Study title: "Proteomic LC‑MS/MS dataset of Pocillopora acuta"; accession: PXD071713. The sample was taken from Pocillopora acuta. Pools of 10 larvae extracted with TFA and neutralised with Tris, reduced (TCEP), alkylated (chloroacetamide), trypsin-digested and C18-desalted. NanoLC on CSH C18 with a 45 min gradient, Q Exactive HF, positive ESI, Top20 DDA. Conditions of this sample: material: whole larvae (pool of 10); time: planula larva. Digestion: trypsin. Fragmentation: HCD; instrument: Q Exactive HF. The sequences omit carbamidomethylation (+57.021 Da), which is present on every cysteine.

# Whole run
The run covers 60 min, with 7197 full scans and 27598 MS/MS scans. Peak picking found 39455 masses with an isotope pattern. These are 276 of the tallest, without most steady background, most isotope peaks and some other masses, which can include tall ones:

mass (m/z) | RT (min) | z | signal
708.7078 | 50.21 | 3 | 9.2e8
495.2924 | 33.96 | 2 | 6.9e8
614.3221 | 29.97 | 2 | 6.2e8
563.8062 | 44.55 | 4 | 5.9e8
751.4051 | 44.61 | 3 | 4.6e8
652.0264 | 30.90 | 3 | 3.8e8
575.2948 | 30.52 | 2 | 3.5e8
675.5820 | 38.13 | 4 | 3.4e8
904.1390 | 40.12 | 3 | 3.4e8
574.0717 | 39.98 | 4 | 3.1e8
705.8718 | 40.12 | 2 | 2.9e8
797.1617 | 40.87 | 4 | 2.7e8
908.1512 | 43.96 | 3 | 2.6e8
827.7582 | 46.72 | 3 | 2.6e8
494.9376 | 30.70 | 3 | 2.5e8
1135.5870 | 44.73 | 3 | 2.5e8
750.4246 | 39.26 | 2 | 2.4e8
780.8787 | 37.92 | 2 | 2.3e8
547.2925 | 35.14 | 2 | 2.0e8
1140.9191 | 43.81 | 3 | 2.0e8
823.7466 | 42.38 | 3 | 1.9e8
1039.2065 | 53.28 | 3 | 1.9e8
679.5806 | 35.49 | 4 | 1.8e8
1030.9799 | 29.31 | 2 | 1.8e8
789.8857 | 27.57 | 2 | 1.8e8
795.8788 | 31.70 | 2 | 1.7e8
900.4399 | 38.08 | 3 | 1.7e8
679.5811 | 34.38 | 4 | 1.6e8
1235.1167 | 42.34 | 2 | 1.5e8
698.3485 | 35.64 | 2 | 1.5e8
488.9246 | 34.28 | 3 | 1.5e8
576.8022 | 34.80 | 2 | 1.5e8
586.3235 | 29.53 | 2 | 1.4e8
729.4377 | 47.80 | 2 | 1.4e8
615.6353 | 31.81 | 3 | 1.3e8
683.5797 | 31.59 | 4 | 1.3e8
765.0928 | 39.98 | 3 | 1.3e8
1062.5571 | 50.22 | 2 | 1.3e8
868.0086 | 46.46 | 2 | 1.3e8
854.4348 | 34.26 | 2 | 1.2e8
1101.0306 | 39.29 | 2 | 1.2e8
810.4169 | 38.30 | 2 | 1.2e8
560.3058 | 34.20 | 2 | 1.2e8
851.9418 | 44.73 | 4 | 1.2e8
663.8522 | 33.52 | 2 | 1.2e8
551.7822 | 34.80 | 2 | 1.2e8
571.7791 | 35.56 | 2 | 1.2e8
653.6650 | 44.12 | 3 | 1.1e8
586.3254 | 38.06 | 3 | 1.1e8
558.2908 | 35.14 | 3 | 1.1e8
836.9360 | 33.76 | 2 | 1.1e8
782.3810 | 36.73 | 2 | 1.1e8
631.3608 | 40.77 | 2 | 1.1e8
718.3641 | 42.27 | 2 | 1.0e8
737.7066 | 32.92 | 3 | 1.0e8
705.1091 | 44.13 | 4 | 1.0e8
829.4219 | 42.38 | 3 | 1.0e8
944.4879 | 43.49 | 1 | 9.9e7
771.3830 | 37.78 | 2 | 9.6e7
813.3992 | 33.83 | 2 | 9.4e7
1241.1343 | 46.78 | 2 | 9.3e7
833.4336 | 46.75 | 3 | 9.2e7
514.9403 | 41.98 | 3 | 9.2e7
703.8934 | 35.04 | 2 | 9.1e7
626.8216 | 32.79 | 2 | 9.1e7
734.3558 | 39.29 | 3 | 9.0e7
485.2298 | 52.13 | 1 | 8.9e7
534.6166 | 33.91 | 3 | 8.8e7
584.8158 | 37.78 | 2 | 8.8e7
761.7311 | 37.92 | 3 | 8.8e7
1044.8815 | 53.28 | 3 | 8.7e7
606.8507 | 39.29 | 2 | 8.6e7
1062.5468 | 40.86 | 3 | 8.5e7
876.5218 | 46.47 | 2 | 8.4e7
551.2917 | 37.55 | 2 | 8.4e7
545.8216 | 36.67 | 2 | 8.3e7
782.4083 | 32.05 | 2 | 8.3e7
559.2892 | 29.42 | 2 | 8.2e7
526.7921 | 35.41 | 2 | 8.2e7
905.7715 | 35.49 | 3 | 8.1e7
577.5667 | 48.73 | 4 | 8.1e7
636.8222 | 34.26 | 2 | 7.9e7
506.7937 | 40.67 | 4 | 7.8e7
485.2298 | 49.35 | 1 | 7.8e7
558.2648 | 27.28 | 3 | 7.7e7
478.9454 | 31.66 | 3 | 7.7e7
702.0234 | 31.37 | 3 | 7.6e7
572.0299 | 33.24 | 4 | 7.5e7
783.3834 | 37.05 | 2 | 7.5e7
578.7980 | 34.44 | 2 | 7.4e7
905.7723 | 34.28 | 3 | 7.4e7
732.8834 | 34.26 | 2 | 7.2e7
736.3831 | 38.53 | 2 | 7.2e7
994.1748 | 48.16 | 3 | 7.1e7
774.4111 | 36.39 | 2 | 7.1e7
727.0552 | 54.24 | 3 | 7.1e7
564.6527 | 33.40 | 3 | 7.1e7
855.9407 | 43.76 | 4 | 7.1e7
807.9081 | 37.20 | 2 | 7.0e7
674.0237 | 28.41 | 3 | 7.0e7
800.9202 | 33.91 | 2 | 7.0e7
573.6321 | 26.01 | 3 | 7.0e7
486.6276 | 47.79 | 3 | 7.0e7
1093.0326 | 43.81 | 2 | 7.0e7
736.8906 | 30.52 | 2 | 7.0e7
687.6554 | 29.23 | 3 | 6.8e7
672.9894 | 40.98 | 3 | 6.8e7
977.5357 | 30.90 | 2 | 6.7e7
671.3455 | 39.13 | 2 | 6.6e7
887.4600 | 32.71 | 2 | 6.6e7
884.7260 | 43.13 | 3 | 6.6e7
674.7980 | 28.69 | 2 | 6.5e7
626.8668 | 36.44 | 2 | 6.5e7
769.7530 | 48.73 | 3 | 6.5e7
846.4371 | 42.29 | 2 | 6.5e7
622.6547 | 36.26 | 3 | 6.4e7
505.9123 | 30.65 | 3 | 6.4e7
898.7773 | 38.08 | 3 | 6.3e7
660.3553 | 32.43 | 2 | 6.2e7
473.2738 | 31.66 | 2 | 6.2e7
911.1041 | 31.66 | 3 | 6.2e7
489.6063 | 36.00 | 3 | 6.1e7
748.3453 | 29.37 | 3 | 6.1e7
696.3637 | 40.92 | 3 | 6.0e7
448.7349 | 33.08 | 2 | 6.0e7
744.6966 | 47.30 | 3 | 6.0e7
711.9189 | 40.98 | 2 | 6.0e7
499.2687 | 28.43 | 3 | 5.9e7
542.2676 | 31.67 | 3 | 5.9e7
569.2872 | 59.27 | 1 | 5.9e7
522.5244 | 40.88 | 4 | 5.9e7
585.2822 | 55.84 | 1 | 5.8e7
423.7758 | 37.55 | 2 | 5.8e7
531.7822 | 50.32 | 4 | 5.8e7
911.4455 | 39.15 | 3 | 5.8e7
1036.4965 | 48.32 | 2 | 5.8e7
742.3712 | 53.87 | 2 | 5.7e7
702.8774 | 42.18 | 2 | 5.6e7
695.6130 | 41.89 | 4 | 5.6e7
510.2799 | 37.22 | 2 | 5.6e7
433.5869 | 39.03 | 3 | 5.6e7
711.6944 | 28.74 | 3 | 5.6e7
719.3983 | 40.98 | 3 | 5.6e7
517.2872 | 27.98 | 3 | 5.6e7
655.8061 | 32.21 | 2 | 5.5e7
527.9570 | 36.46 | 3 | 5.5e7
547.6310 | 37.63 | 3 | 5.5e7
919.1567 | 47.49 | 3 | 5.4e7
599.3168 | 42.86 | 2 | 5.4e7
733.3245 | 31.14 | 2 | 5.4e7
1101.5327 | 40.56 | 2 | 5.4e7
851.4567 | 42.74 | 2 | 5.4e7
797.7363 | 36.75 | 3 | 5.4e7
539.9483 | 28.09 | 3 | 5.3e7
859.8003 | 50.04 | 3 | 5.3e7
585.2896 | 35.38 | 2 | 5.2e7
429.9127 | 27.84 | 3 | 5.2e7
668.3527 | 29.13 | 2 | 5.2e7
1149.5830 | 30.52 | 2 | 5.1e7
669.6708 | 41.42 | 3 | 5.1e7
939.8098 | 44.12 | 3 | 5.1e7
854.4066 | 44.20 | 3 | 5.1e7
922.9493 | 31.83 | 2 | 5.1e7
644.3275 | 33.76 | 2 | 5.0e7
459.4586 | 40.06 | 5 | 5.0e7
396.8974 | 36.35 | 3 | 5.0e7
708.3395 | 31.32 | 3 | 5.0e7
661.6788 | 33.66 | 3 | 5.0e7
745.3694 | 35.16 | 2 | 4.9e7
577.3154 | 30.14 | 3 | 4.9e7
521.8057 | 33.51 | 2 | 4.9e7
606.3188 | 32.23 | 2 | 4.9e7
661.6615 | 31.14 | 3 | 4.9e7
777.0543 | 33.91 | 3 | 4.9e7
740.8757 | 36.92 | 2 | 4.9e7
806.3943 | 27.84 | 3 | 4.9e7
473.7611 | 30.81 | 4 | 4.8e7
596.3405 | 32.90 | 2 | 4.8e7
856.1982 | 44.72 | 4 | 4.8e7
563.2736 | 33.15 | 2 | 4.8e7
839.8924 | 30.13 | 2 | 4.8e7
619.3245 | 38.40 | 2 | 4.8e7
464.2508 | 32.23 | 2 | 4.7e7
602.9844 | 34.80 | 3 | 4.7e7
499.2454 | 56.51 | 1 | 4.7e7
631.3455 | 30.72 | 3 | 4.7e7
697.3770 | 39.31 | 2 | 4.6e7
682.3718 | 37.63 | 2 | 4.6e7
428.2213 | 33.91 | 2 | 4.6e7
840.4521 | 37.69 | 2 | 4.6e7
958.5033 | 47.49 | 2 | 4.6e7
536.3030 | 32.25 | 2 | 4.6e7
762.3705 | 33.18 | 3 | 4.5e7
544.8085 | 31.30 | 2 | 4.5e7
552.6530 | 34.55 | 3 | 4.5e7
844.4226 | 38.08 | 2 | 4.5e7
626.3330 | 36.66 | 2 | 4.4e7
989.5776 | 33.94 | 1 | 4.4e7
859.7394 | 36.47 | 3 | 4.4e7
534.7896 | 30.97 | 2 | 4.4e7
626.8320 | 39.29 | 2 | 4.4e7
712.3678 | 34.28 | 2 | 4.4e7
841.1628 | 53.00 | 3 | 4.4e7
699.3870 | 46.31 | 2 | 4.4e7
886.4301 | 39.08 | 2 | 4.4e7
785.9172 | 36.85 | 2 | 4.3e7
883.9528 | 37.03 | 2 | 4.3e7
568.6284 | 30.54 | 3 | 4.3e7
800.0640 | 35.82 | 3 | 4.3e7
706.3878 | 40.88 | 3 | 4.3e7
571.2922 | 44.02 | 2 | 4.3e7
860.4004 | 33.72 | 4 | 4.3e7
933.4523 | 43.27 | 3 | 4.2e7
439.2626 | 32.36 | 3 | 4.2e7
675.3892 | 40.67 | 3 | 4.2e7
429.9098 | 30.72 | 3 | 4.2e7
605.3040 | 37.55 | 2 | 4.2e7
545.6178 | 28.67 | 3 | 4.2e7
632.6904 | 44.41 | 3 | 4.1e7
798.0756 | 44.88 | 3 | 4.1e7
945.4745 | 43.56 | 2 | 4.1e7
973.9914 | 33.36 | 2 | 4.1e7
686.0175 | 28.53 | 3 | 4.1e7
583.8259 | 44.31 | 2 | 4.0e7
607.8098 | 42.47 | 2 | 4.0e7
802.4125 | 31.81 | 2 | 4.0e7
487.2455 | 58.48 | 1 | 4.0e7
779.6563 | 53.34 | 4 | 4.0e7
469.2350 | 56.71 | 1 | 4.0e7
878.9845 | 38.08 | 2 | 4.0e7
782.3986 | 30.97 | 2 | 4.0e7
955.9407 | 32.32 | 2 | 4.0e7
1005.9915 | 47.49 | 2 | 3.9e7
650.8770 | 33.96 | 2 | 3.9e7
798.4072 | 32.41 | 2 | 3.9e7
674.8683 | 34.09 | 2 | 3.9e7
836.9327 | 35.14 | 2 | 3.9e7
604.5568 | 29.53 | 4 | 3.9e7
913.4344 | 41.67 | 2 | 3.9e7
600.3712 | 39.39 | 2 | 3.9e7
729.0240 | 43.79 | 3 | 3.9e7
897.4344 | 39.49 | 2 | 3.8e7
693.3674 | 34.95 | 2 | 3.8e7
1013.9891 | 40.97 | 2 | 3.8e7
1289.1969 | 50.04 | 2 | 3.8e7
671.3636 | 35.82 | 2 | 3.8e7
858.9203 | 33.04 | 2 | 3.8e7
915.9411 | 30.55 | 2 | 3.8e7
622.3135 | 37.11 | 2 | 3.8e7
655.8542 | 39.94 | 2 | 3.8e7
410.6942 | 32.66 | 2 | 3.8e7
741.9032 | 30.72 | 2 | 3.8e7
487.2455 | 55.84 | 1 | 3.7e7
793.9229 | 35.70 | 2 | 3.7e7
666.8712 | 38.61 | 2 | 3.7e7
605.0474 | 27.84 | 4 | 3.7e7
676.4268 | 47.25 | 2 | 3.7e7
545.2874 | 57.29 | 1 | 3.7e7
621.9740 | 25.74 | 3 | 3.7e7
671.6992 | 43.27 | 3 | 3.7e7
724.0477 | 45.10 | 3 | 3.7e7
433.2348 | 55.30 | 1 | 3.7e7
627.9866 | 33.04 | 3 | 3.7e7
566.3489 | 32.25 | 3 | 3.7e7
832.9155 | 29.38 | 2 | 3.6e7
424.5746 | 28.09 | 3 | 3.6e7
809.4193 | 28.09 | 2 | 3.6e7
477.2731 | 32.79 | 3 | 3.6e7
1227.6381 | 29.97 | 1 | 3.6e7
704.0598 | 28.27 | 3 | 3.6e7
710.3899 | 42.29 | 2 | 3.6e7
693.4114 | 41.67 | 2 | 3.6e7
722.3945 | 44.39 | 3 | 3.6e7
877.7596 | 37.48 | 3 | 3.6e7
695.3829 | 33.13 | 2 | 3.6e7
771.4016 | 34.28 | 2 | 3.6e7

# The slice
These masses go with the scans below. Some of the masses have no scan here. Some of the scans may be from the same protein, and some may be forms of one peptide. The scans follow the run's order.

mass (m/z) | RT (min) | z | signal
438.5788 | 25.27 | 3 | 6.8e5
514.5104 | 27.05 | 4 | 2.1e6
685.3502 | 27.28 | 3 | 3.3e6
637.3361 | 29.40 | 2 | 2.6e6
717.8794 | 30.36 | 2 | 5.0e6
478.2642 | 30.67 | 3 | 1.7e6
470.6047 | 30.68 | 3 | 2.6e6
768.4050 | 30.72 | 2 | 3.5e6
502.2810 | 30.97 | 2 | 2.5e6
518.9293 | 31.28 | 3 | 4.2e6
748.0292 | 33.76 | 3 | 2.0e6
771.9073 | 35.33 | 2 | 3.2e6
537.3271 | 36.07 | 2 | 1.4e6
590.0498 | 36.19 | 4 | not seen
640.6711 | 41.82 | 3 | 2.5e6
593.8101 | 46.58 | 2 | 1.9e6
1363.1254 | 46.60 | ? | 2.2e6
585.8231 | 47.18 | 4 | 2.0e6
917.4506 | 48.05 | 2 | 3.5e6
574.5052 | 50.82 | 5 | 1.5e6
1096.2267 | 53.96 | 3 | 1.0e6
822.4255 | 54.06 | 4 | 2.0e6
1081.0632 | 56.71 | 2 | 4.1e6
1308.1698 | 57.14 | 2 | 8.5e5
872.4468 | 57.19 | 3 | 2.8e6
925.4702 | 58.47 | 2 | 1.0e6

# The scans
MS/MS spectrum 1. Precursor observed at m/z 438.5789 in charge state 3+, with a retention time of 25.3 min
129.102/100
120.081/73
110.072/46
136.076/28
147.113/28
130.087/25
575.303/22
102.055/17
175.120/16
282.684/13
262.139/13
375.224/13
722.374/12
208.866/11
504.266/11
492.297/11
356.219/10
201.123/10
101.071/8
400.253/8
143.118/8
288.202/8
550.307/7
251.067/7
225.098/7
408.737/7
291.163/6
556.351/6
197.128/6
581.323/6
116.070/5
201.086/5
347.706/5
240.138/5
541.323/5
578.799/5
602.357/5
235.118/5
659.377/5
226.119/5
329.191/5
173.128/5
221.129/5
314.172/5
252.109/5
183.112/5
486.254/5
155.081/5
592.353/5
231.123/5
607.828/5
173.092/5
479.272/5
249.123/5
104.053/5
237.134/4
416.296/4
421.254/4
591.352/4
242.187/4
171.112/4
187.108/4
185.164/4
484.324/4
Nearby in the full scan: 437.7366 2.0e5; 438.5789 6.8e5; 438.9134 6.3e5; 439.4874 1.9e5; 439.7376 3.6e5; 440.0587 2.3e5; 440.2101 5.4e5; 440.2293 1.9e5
Match: VKHNLFAELDK (very high)
Source protein: Hydroxyacyl-coenzyme A dehydrogenase, mitochondrial (pdam_00009464, A0A3M6TGA8, Pocillopora damicornis)
Matched peaks:
y1-18: 129.102
imm F: 120.081
imm H: 110.072
y1: 147.113
y1-17: 130.087
y5: 575.303
imm E: 102.055
y2: 262.139
y3: 375.224
y6: 722.374
y4: 504.266
b4^2+: 240.138
int(AEL): 314.172
y4-18: 486.254
b5: 592.353
y10^2+: 607.828
b4: 479.272

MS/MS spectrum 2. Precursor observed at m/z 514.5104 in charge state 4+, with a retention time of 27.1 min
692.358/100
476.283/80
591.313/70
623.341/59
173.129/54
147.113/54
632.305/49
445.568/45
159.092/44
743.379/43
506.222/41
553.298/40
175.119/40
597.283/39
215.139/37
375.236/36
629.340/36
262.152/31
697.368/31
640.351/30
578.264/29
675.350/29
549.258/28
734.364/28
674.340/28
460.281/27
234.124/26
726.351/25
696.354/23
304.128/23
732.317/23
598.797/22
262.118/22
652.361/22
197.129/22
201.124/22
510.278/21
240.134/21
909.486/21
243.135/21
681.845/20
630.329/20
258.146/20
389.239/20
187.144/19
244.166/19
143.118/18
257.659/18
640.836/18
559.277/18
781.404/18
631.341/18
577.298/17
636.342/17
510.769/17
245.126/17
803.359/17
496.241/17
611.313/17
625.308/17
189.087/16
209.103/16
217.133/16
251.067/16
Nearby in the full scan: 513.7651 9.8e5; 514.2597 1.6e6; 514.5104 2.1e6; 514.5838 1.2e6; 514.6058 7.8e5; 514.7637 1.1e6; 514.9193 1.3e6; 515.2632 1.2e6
Match: FKDDPEAGKQFVTDTLSR isolated at M+1 (very high)
Source protein: Hydroxyacyl-coenzyme A dehydrogenase, mitochondrial (pdam_00009464, A0A3M6TGA8, Pocillopora damicornis)
Matched peaks:
y6: 692.358
y4: 476.283
y5: 591.313
b11^2+: 632.305
b4: 506.222
y1: 175.119
y3: 375.236
y2: 262.152
b6: 732.317
b12^2+: 681.845
y2-17: 245.126
b7: 803.359
int(PEAGKQ): 611.313

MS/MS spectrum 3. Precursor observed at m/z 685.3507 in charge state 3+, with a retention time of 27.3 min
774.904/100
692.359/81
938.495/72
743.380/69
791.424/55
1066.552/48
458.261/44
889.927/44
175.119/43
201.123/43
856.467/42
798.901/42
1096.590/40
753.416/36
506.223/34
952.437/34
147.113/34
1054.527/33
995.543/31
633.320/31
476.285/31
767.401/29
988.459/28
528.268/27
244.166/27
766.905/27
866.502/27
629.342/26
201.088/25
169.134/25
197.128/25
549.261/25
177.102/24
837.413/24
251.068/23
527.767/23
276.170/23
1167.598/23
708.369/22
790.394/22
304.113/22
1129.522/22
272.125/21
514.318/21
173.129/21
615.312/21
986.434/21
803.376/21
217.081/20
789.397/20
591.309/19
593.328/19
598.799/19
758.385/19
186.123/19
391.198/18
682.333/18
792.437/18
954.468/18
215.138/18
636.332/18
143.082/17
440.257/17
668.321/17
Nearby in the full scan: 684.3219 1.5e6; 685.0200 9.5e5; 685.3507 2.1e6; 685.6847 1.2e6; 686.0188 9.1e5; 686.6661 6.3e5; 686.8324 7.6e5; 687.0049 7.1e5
Match: FKDDPEAGKQFVTDTLSR (high)
Source protein: Hydroxyacyl-coenzyme A dehydrogenase, mitochondrial (pdam_00009464, A0A3M6TGA8, Pocillopora damicornis)
Matched peaks:
y14^2+: 774.904
y6: 692.359
y8: 938.495
y7: 791.424
y9: 1066.552
y16^2+: 889.927
y1: 175.119
b4: 506.223
y4: 476.285
b2: 276.170
y5: 591.309
b3: 391.198

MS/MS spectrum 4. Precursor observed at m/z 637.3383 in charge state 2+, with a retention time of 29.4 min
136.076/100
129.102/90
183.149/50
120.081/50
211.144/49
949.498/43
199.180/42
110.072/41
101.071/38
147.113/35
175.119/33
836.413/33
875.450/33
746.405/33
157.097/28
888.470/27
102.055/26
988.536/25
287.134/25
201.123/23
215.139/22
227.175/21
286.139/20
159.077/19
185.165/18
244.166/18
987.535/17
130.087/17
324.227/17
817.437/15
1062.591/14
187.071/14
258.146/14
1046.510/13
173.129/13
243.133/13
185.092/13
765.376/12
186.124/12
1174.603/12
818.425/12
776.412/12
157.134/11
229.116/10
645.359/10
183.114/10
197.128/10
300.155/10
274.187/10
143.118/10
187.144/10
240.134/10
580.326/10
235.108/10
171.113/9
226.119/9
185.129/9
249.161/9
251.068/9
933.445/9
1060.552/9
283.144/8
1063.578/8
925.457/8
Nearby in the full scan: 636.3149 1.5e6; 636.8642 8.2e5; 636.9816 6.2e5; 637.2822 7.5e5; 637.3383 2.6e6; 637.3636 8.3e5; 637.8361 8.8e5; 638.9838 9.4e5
Match: VGELETELEVR (very high)
Source protein: Uncharacterized protein (pdam_00001019, A0A3M6T656, Pocillopora damicornis)
Matched peaks:
a2: 129.102
y1: 175.119
y7: 875.450
y6: 746.405
b2: 157.097
imm E: 102.055
y8: 988.536
b3: 286.139
a3: 258.146
y10: 1174.603
y5: 645.359
int(GEL): 300.155
y2: 274.187
Probably mixed in: IPIIATEQYPK, charge 2, m/z 636.86; its peaks: y1 147.113, b2 211.144, y2 244.166, b3 324.227, y6 765.376, y7 836.413, y8 949.498, y9 1062.591

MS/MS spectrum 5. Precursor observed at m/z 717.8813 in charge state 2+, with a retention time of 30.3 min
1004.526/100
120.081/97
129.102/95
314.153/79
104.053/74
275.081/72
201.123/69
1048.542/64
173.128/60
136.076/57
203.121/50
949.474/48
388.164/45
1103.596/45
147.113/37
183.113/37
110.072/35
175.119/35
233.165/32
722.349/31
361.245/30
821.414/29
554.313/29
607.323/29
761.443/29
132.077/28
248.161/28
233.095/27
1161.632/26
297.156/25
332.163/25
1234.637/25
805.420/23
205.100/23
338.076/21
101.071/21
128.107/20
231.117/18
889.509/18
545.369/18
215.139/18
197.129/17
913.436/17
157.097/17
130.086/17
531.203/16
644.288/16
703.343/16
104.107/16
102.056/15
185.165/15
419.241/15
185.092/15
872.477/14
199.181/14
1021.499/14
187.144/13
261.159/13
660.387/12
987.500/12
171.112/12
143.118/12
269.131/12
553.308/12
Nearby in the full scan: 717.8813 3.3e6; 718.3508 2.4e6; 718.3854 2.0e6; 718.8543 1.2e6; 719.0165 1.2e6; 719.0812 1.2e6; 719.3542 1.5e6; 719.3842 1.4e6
Match: VTMVDQTDAILTK (very high)
Source protein: Hydroxyacyl-coenzyme A dehydrogenase, mitochondrial (pdam_00009464, A0A3M6TGA8, Pocillopora damicornis)
Matched peaks:
y9: 1004.526
y1-18: 129.102
b3-18: 314.153
imm M: 104.053
b2: 201.123
a2: 173.128
y10: 1103.596
y1: 147.113
b2-18: 183.113
y3: 361.245
y7: 761.443
y2: 248.161
b3: 332.163
y11: 1234.637
imm Q: 101.071
y5: 545.369
y1-17: 130.086
y8-17: 872.477
y6: 660.387
y9-17: 987.500

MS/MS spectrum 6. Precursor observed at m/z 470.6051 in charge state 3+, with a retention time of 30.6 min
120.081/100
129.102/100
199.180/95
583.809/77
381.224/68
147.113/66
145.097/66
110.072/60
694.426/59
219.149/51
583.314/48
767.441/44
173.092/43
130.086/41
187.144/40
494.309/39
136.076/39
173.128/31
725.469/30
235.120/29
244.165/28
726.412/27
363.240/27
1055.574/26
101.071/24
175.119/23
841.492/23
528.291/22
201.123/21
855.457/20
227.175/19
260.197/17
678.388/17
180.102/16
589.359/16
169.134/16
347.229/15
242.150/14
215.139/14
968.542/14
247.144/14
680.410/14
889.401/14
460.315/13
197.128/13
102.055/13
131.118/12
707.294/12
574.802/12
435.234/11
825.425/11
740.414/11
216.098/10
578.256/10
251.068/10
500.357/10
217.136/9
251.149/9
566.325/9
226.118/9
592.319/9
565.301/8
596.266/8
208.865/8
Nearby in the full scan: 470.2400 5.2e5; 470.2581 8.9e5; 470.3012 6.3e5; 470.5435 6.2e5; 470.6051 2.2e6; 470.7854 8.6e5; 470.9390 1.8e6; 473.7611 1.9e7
Match: IIQSLEHELSLK (very high)
Source protein: Uncharacterized protein (pdam_00001019, A0A3M6T656, Pocillopora damicornis)
Matched peaks:
y1-18: 129.102
a2: 199.180
y10-17^2+: 583.809
y1: 147.113
imm H: 110.072
y10-18^2+: 583.314
y1-17: 130.086
y6: 726.412
y9: 1055.574
imm Q: 101.071
y9^2+: 528.291
y7: 855.457
b2: 227.175
y2: 260.197
y5: 589.359
y3: 347.229
y8: 968.542
y4: 460.315
imm E: 102.055
y10^2+: 592.319

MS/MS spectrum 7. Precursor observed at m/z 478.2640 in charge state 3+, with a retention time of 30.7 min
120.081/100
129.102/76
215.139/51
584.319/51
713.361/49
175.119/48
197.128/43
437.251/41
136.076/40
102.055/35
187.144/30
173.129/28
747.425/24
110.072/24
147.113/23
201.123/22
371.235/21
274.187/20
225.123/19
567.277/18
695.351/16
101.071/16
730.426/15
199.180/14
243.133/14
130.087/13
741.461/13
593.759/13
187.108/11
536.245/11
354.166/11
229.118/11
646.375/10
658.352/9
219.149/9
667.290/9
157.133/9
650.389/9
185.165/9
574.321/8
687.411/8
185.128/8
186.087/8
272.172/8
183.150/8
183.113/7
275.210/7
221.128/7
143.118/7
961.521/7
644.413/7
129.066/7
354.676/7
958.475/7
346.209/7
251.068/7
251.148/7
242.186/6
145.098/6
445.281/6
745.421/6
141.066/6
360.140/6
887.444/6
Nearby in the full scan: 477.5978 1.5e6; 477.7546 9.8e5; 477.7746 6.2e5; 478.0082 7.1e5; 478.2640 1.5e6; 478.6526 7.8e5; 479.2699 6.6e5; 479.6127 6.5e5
Match: TIQGQFALEVAQK (high)
Source protein: Aminopeptidase (pdam_00007280, A0A3M6UN47, Pocillopora damicornis)
Matched peaks:
imm F: 120.081
y1-18: 129.102
b2: 215.139
b2-18: 197.128
imm E: 102.055
a2: 187.144
y1: 147.113
imm Q: 101.071
y1-17: 130.087
y5: 574.321
y6: 687.411
y3: 346.209
y4: 445.281

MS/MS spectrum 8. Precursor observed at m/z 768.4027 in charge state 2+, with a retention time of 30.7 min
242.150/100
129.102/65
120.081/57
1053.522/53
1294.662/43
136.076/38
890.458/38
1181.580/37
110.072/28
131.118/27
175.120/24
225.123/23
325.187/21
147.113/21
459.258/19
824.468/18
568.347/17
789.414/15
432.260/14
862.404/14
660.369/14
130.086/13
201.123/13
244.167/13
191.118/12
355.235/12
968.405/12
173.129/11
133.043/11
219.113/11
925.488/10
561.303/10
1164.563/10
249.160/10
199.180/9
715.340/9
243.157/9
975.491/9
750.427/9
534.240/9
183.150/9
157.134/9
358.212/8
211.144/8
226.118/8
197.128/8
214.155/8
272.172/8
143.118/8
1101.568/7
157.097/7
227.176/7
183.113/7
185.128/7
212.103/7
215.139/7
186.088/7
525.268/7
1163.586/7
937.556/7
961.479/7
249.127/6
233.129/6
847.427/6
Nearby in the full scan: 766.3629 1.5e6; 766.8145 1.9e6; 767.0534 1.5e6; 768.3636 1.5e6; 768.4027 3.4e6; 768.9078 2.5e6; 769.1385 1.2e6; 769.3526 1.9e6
Match: LQIQYTEVEGSIR (high)
Source protein: Uncharacterized protein (pdam_00001019, A0A3M6T656, Pocillopora damicornis)
Matched peaks:
b2: 242.150
y9: 1053.522
y11: 1294.662
imm Y: 136.076
y8: 890.458
y10: 1181.580
y1: 175.120
b2-17: 225.123
y7: 789.414
y4: 432.260
y6: 660.369
int(SI): 201.123
b3: 355.235
int(SI-28): 173.129
y5: 561.303
y10-17: 1164.563
y3-17: 358.212
a2: 214.155
int(SI-18): 183.113
y10-18: 1163.586

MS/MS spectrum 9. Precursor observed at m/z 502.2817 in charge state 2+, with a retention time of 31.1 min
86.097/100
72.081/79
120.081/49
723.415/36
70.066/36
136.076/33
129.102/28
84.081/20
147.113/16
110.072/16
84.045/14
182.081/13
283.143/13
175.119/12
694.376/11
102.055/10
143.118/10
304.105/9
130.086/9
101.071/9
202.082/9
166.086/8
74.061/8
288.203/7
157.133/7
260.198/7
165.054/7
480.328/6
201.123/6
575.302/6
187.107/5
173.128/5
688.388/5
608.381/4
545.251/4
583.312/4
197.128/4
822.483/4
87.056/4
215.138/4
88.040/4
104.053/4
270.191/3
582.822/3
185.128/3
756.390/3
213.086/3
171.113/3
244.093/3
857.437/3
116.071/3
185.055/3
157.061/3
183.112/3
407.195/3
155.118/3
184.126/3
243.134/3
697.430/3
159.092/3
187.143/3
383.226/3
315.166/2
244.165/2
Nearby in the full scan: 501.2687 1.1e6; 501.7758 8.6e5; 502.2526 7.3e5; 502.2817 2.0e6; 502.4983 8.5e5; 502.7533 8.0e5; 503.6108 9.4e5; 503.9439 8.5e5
Match: SNLLGELEK isolated at M+1 (low)
Source protein: Uncharacterized protein (pdam_00001019, A0A3M6T656, Pocillopora damicornis), if the peptide is right
Matched peaks:
imm L/I: 86.097
y1-18: 129.102
imm K-17: 84.081
y1: 147.113
imm E-18: 84.045
imm E: 102.055
y1-17: 130.086
b2: 202.082
y5: 575.302
y6: 688.388
imm N: 87.056
b2-17: 185.055
b3: 315.166

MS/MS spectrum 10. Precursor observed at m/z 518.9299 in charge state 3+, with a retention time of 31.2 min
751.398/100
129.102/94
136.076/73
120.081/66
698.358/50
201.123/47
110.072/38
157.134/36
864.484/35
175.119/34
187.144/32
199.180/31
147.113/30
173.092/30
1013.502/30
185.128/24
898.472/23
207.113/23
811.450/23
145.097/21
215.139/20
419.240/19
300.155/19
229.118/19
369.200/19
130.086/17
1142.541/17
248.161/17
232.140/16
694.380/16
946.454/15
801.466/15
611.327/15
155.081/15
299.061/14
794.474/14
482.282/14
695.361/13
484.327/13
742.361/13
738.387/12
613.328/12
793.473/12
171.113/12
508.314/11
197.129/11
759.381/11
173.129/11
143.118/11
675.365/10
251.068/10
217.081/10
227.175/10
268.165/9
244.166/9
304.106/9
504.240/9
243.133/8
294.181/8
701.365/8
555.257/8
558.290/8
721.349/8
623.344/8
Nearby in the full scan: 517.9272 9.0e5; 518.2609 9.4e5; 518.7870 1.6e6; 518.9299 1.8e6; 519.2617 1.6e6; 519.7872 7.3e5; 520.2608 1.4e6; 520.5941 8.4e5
Match: IADLEDSLSELHGR (very high)
Source protein: Uncharacterized protein (pdam_00001019, A0A3M6T656, Pocillopora damicornis)
Matched peaks:
y6: 698.358
imm H: 110.072
a2: 157.134
y1: 175.119
y9: 1013.502
b2: 185.128
y8: 898.472
y7: 811.450
b3: 300.155
y3: 369.200
y10: 1142.541
y2: 232.140
y5: 611.327
y4: 482.282
y13^2+: 721.349

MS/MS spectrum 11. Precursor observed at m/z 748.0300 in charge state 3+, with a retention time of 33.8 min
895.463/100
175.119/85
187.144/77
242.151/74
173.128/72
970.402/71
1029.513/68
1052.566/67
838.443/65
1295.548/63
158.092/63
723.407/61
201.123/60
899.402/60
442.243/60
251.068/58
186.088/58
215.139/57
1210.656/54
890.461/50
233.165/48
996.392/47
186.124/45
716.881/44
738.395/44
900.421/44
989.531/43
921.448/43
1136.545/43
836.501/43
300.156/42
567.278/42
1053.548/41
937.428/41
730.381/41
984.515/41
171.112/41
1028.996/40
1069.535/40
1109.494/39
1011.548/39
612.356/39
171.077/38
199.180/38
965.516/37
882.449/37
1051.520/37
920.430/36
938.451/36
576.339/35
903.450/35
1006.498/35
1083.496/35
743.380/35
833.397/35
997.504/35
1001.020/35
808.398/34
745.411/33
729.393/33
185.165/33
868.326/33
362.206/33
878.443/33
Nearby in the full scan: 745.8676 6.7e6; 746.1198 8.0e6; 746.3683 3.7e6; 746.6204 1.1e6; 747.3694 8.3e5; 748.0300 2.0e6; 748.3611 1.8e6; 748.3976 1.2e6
Match: NATDERDM[+15.9949]LQSELFTLQSK (high)
Source protein: Uncharacterized protein (pdam_00001019, A0A3M6T656, Pocillopora damicornis)
Matched peaks:
y9: 1052.566
a2: 158.092
y6: 723.407
b2: 186.088
y7: 836.501
y17^2+: 1028.996
y5: 576.339
y3: 362.206

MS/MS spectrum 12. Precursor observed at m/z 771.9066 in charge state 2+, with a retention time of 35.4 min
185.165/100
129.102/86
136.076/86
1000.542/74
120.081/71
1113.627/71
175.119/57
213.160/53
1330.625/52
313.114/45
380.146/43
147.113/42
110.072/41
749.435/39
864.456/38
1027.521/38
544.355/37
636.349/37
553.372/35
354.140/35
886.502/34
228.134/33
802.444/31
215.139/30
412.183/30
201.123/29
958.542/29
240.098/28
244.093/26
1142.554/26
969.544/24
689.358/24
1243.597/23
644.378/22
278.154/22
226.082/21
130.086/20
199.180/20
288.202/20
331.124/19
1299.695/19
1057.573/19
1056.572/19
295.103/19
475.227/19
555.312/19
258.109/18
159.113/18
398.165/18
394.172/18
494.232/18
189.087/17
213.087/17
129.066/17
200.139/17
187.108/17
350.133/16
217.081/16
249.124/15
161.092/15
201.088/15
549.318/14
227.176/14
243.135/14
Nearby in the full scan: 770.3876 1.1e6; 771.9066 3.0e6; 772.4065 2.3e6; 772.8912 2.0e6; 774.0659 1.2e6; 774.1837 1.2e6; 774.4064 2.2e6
Match: ENSVLNIEVQELR (very high)
Source protein: Uncharacterized protein (pdam_00001019, A0A3M6T656, Pocillopora damicornis)
Matched peaks:
y8: 1000.542
y9: 1113.627
y1: 175.119
b3-18: 313.114
y7: 886.502
b4-18: 412.183
b2: 244.093
y5: 644.378
b2-18: 226.082
y2: 288.202
b3: 331.124
Probably mixed in: VLSTDYDLSFQVR, charge 2, m/z 771.89; its peaks: b2 213.160, y4 549.318, y5 636.349, y6 749.435, y7 864.456, y8 1027.521, y9 1142.554, y10 1243.597, y11 1330.625

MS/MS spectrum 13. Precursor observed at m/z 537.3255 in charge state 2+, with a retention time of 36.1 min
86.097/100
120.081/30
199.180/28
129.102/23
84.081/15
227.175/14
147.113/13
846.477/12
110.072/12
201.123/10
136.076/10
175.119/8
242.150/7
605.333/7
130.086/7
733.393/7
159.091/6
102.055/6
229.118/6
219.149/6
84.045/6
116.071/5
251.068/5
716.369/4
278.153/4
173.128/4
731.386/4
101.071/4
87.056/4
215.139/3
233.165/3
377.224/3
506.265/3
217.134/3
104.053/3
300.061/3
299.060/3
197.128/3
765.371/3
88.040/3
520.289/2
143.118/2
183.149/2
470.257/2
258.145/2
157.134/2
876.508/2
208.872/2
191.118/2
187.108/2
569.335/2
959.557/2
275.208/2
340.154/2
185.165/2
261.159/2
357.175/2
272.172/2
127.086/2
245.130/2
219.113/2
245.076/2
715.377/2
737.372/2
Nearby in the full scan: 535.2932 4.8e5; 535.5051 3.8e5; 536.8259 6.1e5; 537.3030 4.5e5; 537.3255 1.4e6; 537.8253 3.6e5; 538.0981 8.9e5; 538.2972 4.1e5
Match: LLLQVEVMK isolated at M+1 (very high)
Source protein: Uncharacterized protein (pdam_00001019, A0A3M6T656, Pocillopora damicornis)
Matched peaks:
imm L/I: 86.097
a2: 199.180
y1-18: 129.102
imm K-17: 84.081
b2: 227.175
y1: 147.113
y7: 846.477
int(VE-28): 201.123
int(LQ): 242.150
y5: 605.333
y1-17: 130.086
y6: 733.393
imm E: 102.055
int(VE): 229.118
imm E-18: 84.045
y6-17: 716.369
y2: 278.153
imm Q: 101.071
y3: 377.224
y4: 506.265
imm M: 104.053
int(LQVE): 470.257
y8: 959.557
int(QVE): 357.175
y6-18: 715.377

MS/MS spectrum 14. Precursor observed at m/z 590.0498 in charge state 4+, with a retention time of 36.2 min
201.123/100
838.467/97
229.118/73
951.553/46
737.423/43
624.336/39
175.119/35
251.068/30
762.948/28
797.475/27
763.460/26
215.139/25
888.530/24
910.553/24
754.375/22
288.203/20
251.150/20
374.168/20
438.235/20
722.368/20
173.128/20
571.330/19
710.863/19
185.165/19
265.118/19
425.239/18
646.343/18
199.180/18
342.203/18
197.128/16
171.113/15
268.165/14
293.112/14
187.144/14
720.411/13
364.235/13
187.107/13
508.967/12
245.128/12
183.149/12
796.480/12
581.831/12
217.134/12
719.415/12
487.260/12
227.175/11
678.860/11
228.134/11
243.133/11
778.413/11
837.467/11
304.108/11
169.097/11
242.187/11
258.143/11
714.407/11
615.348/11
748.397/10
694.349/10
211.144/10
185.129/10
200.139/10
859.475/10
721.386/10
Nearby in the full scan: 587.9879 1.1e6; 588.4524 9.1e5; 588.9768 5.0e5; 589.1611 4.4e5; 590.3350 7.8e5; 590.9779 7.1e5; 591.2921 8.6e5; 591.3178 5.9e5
Match: IHLLENESEELRSEIM[+15.9949]ELR isolated at M+1 (moderate); alternatively IHLLEN[+0.9840]ESEELRSEIM[+15.9949]ELR (very low)
The 1 Da shift has two readings: isotope or deamidation.
Source protein: Uncharacterized protein (pdam_00001019, A0A3M6T656, Pocillopora damicornis)
Matched peaks for the leading candidate:
y1: 175.119
y12^2+: 754.375
y2: 288.203
b2: 251.150
y11^2+: 710.863
y10^2+: 646.343
b6: 720.411
b3: 364.235
y11-64^2+: 678.860

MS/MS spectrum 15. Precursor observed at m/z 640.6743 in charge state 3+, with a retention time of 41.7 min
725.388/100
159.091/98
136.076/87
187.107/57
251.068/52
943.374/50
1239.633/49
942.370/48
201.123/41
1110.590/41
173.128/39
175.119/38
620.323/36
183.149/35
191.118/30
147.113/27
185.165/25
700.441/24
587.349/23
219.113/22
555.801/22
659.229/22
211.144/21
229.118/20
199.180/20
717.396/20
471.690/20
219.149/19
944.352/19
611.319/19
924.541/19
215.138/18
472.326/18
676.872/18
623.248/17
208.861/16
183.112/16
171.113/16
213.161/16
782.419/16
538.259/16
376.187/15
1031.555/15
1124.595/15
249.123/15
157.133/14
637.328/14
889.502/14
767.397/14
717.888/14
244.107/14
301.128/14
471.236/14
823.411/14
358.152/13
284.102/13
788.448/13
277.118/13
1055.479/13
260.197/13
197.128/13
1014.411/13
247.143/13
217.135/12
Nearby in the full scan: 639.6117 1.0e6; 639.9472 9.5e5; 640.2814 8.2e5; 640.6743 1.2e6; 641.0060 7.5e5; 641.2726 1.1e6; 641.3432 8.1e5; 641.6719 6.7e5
Match: LGWNPIEGESHLDALLR (high)
Source protein: Aminopeptidase (pdam_00007280, A0A3M6UN47, Pocillopora damicornis)
Matched peaks:
y13^2+: 725.388
imm W: 159.091
y11: 1239.633
y10: 1110.590
y1: 175.119
y11^2+: 620.323
y6: 700.441
y5: 587.349
y10^2+: 555.801
y11-18^2+: 611.319
y8: 924.541
y4: 472.326
y12^2+: 676.872
b2: 171.113
y14^2+: 782.419
b4: 471.236
int(GWN): 358.152

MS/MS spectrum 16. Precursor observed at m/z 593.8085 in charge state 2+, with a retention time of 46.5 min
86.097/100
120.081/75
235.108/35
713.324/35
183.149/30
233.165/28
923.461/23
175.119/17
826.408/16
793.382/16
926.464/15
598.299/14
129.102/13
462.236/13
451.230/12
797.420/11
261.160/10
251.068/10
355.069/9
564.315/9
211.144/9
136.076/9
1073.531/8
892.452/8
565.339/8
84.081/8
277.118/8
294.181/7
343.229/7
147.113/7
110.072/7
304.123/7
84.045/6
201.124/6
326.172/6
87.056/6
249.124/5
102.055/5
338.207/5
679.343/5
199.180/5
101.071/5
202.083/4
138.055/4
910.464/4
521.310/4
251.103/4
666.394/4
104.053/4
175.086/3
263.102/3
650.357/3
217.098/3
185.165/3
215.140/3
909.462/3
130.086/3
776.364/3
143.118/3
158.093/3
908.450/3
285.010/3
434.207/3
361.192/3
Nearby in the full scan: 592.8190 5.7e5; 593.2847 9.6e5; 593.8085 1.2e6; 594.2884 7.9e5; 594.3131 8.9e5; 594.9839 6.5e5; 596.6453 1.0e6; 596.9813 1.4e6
Match: IFEFENLFK (very high)
Source protein: Uncharacterized protein (pdam_00001019, A0A3M6T656, Pocillopora damicornis)
Matched peaks:
imm L/I: 86.097
imm F: 120.081
a2: 233.165
y7: 926.464
y1-18: 129.102
y6: 797.420
b2: 261.160
y8: 1073.531
imm K-17: 84.081
y2: 294.181
y1: 147.113
imm E-18: 84.045
imm N: 87.056
imm E: 102.055
y4: 521.310
y5: 650.357
y1-17: 130.086
y7-18: 908.450
Probably mixed in: DFPIDFFER, charge 2, m/z 593.28; its peaks: y1 175.119, b2 263.102, y3 451.230, y4 598.299, y5 713.324, y6 826.408, y7 923.461

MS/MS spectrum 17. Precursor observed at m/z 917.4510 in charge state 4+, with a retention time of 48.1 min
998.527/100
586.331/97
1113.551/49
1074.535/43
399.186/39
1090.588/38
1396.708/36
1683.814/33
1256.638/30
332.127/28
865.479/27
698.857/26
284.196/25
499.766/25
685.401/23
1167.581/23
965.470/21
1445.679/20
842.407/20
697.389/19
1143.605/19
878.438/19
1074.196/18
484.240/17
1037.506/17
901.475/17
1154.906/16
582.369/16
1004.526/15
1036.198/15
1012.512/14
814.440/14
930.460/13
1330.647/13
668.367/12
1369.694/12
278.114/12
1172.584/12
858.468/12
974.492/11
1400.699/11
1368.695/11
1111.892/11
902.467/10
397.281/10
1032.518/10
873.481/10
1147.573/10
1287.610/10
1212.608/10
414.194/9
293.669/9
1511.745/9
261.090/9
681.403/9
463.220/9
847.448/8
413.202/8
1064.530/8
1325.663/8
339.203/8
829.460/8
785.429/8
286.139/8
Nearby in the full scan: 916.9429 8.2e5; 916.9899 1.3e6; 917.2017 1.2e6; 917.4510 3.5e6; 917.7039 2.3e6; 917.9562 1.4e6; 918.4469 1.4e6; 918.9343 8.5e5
Match: AMELDALANSHPIEVPVGHPGEIDEIFDAISYSK isolated at M+2 (moderate); alternatively AMELDALAN[+0.9840]SHPIEVPVGHPGEIDEIFDAISYSK isolated at M+1 (very low)
The 1 Da shift has two readings: isotope or deamidation.
Source protein: Aminopeptidase (pdam_00007280, A0A3M6UN47, Pocillopora damicornis)
Matched peaks for the leading candidate:
y30^3+ isotope: 1074.535
y15: 1683.814
y23^2+: 1256.638
b3: 332.127
y15^2+: 842.407
y30^3+: 1074.196
y4: 484.240
y19^2+: 1037.506
y32^3+: 1154.906
y8: 930.460
y6: 668.367
y10: 1172.584
y27^3+: 974.492
y12: 1400.699
y25^2+: 1368.695
y31^3+: 1111.892
y11: 1287.610
y13-18: 1511.745

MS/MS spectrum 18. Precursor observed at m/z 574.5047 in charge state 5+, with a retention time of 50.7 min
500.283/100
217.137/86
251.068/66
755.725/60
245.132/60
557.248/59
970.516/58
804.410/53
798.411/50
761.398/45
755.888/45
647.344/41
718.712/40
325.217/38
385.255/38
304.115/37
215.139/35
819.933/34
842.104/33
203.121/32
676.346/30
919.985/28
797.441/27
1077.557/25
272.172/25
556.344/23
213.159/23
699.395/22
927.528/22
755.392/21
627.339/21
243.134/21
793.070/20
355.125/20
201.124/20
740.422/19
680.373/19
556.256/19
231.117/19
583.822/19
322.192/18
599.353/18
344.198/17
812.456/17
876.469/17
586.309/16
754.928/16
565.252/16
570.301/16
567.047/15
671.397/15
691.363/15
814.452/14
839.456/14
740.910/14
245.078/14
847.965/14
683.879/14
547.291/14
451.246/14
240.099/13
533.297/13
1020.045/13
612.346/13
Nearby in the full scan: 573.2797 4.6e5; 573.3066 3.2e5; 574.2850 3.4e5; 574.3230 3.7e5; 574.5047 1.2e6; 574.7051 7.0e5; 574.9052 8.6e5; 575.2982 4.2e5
Match: IMVLEQDVTSLKEEITHLLNDRDR isolated at M+1 (very high)
Source protein: Uncharacterized protein (pdam_00001019, A0A3M6T656, Pocillopora damicornis)
Matched peaks:
a2: 217.137
b2: 245.132
y16^2+: 970.516
y20^3+: 804.410
y19^3+: 761.398
y12^2+: 755.888
y16^3+: 647.344
y18^3+: 718.712
y13^2+: 819.933
y21^3+: 842.104
y15^2+: 919.985
y18^2+: 1077.557
y17^3+: 680.373
b3: 344.198
y14^2+: 876.469
y9^2+: 570.301
y11^2+: 691.363
y7^2+: 451.246
y17^2+: 1020.045

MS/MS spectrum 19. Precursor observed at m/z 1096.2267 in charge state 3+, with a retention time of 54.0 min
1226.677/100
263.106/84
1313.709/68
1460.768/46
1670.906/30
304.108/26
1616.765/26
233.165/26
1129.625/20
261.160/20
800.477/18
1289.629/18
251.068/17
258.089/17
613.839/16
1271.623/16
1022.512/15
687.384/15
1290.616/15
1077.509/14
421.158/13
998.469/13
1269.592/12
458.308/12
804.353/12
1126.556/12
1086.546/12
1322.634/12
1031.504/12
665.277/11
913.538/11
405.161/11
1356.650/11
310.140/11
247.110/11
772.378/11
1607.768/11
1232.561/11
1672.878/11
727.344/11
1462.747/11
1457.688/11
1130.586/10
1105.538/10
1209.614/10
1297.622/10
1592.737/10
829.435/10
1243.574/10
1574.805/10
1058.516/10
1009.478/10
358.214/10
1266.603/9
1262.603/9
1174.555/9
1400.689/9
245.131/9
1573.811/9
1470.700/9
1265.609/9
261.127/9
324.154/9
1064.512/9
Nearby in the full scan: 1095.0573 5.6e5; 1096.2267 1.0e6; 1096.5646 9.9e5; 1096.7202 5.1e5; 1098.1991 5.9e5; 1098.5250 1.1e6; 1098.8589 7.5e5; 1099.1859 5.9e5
Match: FIIDGWHEKYPTEPLFSPSEILNDLVAR (very high)
Source protein: Hydroxyacyl-coenzyme A dehydrogenase, mitochondrial (pdam_00009464, A0A3M6TGA8, Pocillopora damicornis)
Matched peaks:
y11: 1226.677
y12: 1313.709
y13: 1460.768
y15: 1670.906
b13: 1616.765
a2: 233.165
y10: 1129.625
b2: 261.160
y7: 800.477
b10: 1289.629
y11^2+: 613.839
b10-18: 1271.623
b17-17^2+: 1022.512
y6: 687.384
b8: 998.469
y4: 458.308
b9: 1126.556
y8: 913.538
b25-18^2+: 1462.747
y21^2+: 1209.614
int(PLF): 358.214
b12-17: 1470.700

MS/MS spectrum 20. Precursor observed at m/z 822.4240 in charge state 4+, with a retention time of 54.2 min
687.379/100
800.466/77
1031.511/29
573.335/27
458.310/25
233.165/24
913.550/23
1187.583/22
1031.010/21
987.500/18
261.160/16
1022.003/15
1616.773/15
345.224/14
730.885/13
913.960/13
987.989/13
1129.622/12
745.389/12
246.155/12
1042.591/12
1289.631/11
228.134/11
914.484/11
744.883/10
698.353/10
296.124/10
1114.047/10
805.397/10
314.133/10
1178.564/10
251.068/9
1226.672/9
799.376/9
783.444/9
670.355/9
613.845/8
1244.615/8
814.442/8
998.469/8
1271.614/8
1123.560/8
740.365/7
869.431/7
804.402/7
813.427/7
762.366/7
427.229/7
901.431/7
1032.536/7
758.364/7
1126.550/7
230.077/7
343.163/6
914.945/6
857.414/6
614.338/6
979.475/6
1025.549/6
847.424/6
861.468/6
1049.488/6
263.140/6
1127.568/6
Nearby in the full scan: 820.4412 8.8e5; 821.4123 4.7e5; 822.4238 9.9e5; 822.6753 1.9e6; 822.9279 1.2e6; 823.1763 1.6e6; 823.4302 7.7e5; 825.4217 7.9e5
Same neutral mass as scan 19, at another charge and at about the same time. Recurring here: scan 19's b13, y4, y6, y7, y8, y10, y11 and y11^2+.
Match: FIIDGWHEKYPTEPLFSPSEILNDLVAR (very high)
Source protein: Hydroxyacyl-coenzyme A dehydrogenase, mitochondrial (pdam_00009464, A0A3M6TGA8, Pocillopora damicornis)
Matched peaks:
y6: 687.379
y7: 800.466
b17^2+ isotope: 1031.511
y5: 573.335
y4: 458.310
a2: 233.165
y8: 913.550
b20^2+: 1187.583
b17^2+: 1031.010
b16^2+: 987.500
b2: 261.160
b17-18^2+: 1022.003
b13: 1616.773
y3: 345.224
y13^2+: 730.885
b15^2+: 913.960
y10: 1129.622
y2: 246.155
y9: 1042.591
b10: 1289.631
int(LN): 228.134
int(PSE-18): 296.124
b19-18^2+: 1114.047
int(PSE): 314.133
b20-18^2+: 1178.564
y11: 1226.672
y7-17: 783.444
y6-17: 670.355
y11^2+: 613.845
b8: 998.469
b10-18: 1271.614
b7: 869.431
int(ND): 230.077
int(LND): 343.163
b14^2+: 857.414

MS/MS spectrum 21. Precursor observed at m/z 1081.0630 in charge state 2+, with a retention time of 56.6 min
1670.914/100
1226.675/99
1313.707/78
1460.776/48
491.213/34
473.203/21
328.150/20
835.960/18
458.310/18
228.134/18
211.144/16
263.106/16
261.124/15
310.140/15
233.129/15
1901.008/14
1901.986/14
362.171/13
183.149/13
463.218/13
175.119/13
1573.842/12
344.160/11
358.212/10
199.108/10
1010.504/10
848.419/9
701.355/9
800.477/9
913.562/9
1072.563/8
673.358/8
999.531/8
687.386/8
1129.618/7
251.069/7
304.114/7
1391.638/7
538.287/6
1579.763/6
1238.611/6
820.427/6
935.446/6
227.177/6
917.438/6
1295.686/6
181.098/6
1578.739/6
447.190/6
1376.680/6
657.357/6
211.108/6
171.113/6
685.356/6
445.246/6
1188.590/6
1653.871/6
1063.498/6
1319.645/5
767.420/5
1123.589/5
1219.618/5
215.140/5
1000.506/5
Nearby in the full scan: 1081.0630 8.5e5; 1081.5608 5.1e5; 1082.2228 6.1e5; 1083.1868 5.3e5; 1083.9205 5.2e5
Against scan 19, the neutral mass is about 1125.55 Da lighter. Recurring here: that scan's y4, y6, y10, y11, y12, y13 and y15. Shifted by that mass: that scan's b13 to 491.213 (b4 here).
Match: YPTEPLFSPSEILNDLVAR (very high)
Source protein: Hydroxyacyl-coenzyme A dehydrogenase, mitochondrial (pdam_00009464, A0A3M6TGA8, Pocillopora damicornis)
Matched peaks:
y15: 1670.914
y11: 1226.675
y12: 1313.707
y13: 1460.776
b4: 491.213
b4-18: 473.203
int(PTE): 328.150
y15^2+: 835.960
y4: 458.310
int(LN): 228.134
int(PL): 211.144
b2: 261.124
int(PTE-18): 310.140
a2: 233.129
y17: 1901.008
b3: 362.171
int(PL-28): 183.149
a4: 463.218
y1: 175.119
y14: 1573.842
b3-18: 344.160
int(PLF): 358.212
int(PT): 199.108
b7: 848.419
b6: 701.355
parent-17^2+: 1072.563
a6: 673.358
y18^2+: 999.531
y6: 687.386
y10: 1129.618
int(PTEPL): 538.287
a7: 820.427
b8: 935.446
int(IL): 227.177
b8-18: 917.438
y12-18: 1295.686
int(PT-18): 181.098
y12^2+: 657.357
int(VA): 171.113
int(PTEPLF): 685.356
int(PLFS): 445.246
y15-17: 1653.871

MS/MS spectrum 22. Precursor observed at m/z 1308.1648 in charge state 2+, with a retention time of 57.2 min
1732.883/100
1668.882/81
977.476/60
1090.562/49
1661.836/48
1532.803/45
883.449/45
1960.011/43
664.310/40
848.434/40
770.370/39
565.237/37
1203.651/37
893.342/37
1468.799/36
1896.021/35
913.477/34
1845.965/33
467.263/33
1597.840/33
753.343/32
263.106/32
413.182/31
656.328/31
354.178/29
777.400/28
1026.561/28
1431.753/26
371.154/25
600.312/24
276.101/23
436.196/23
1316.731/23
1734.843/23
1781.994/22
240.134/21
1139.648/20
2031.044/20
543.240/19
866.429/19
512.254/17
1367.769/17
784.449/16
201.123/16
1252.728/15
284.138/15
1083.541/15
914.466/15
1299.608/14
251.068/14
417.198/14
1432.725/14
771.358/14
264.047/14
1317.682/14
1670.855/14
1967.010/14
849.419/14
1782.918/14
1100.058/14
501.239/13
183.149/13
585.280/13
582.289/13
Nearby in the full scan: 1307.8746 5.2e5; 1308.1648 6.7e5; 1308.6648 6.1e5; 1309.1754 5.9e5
Match: ISTDPAANIAETDLLIEAIVENM[+15.9949]R (very high)
Source protein: Hydroxyacyl-coenzyme A dehydrogenase, mitochondrial (pdam_00009464, A0A3M6TGA8, Pocillopora damicornis)
Matched peaks:
y15: 1732.883
y15-64: 1668.882
y8: 977.476
y9: 1090.562
y14: 1661.836
y13: 1532.803
b9: 883.449
y17: 1960.011
y5: 664.310
y7: 848.434
b8: 770.370
y4: 565.237
y10: 1203.651
y13-64: 1468.799
y17-64: 1896.021
y8-64: 913.477
y16: 1845.965
int(PAANI): 467.263
y14-64: 1597.840
b8-17: 753.343
b7: 656.328
int(PAAN): 354.178
y6: 777.400
y9-64: 1026.561
y12: 1431.753
y5-64: 600.312
y3: 436.196
y11: 1316.731
int(PAA): 240.134
y10-64: 1139.648
y18: 2031.044
b9-17: 866.429
b2: 201.123
y11-64: 1252.728
b11: 1083.541
y16-18^2+: 914.466
b13: 1299.608
b4: 417.198
y20^2+: 1100.058
y4-64: 501.239
b6: 585.280

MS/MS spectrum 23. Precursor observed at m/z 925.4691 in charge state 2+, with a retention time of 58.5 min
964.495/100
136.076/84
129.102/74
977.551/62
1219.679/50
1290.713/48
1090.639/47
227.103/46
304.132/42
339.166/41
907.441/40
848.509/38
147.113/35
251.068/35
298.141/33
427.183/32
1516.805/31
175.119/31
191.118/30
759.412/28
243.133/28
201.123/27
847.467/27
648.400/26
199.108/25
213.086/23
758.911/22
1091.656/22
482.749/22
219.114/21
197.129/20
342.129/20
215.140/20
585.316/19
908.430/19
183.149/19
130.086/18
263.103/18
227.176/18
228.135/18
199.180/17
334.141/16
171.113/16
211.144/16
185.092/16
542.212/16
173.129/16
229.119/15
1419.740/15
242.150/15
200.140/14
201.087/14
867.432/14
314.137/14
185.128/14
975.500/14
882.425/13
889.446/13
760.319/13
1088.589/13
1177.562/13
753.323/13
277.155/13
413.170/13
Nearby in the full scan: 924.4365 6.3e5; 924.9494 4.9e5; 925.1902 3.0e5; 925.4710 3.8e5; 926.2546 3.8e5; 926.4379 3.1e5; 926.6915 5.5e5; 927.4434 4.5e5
Match: AFDPEAEIESLTSSLLK (high)
Source protein: Steroid 21-hydroxylase (PMEA_00030382, A0AAU9XUF5, Pocillopora meandrina)
Matched peaks:
y1-18: 129.102
y9: 977.551
y11: 1219.679
y12: 1290.713
y10: 1090.639
y8: 848.509
y1: 147.113
int(PEA): 298.141
int(PEAE): 427.183
y14: 1516.805
a2: 191.118
y14^2+ isotope: 759.412
y6: 648.400
y14^2+: 758.911
b2: 219.114
int(DPE): 342.129
y1-17: 130.086
b3: 334.141
y13: 1419.740
b7: 760.319
int(DPEA): 413.170

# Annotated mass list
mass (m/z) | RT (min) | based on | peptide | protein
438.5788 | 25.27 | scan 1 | VKHNLFAELDK | Hydroxyacyl-coenzyme A dehydrogenase, mitochondrial (A0A3M6TGA8)
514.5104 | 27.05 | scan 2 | FKDDPEAGKQFVTDTLSR isolated at M+1 | Hydroxyacyl-coenzyme A dehydrogenase, mitochondrial (A0A3M6TGA8)
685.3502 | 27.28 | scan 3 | FKDDPEAGKQFVTDTLSR | Hydroxyacyl-coenzyme A dehydrogenase, mitochondrial (A0A3M6TGA8)
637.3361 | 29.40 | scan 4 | VGELETELEVR | Uncharacterized protein (A0A3M6T656)
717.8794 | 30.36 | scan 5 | VTMVDQTDAILTK | Hydroxyacyl-coenzyme A dehydrogenase, mitochondrial (A0A3M6TGA8)
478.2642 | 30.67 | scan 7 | TIQGQFALEVAQK | Aminopeptidase (A0A3M6UN47)
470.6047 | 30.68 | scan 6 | IIQSLEHELSLK | Uncharacterized protein (A0A3M6T656)
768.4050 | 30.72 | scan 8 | LQIQYTEVEGSIR | Uncharacterized protein (A0A3M6T656)
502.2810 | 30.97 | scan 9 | SNLLGELEK isolated at M+1 (only a guess) | Uncharacterized protein (A0A3M6T656), if the peptide is right
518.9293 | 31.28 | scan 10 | IADLEDSLSELHGR | Uncharacterized protein (A0A3M6T656)
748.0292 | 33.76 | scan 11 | NATDERDM[+15.9949]LQSELFTLQSK | Uncharacterized protein (A0A3M6T656)
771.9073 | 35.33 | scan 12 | ENSVLNIEVQELR | Uncharacterized protein (A0A3M6T656)
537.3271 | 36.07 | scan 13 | LLLQVEVMK isolated at M+1 | Uncharacterized protein (A0A3M6T656)
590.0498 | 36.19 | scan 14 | IHLLENESEELRSEIM[+15.9949]ELR isolated at M+1 (uncertain) | Uncharacterized protein (A0A3M6T656)
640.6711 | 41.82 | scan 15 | LGWNPIEGESHLDALLR | Aminopeptidase (A0A3M6UN47)
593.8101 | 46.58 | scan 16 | IFEFENLFK | Uncharacterized protein (A0A3M6T656)
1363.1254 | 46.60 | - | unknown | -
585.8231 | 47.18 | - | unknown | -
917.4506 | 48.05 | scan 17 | AMELDALANSHPIEVPVGHPGEIDEIFDAISYSK isolated at M+2 (uncertain) | Aminopeptidase (A0A3M6UN47)
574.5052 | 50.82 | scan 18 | IMVLEQDVTSLKEEITHLLNDRDR isolated at M+1 | Uncharacterized protein (A0A3M6T656)
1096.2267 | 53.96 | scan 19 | FIIDGWHEKYPTEPLFSPSEILNDLVAR | Hydroxyacyl-coenzyme A dehydrogenase, mitochondrial (A0A3M6TGA8)
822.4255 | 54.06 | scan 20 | FIIDGWHEKYPTEPLFSPSEILNDLVAR | Hydroxyacyl-coenzyme A dehydrogenase, mitochondrial (A0A3M6TGA8)
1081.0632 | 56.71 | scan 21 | YPTEPLFSPSEILNDLVAR | Hydroxyacyl-coenzyme A dehydrogenase, mitochondrial (A0A3M6TGA8)
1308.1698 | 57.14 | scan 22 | ISTDPAANIAETDLLIEAIVENM[+15.9949]R | Hydroxyacyl-coenzyme A dehydrogenase, mitochondrial (A0A3M6TGA8)
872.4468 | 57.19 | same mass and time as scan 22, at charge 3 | ISTDPAANIAETDLLIEAIVENM[+15.9949]R | Hydroxyacyl-coenzyme A dehydrogenase, mitochondrial (A0A3M6TGA8)
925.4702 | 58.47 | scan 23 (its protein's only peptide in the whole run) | AFDPEAEIESLTSSLLK | Steroid 21-hydroxylase (A0AAU9XUF5) (rests on one peptide)

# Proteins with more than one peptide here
- Scans 1, 2, 3, 5, 19, 20, 21 and 22: 6 peptides of Hydroxyacyl-coenzyme A dehydrogenase, mitochondrial (pdam_00009464, A0A3M6TGA8, Pocillopora damicornis). These scans cover residues 69-81, 98-115, 118-152 and 288-315 of its 330 residues.
- Scans 4, 6, 8, 10, 11, 12, 13, 14, 16 and 18: 10 peptides of Uncharacterized protein (pdam_00001019, A0A3M6T656, Pocillopora damicornis). These scans cover residues 79-87, 212-230, 424-434, 611-629, 701-713, 1231-1239, 1638-1661, 2103-2114, 2118-2131 and 2352-2364 of its 3732 residues. Scan 9 may belong here too.
- Scans 7, 15 and 17: 3 peptides of Aminopeptidase (pdam_00007280, A0A3M6UN47, Pocillopora damicornis). These scans cover residues 229-241, 361-394 and 642-658 of its 865 residues.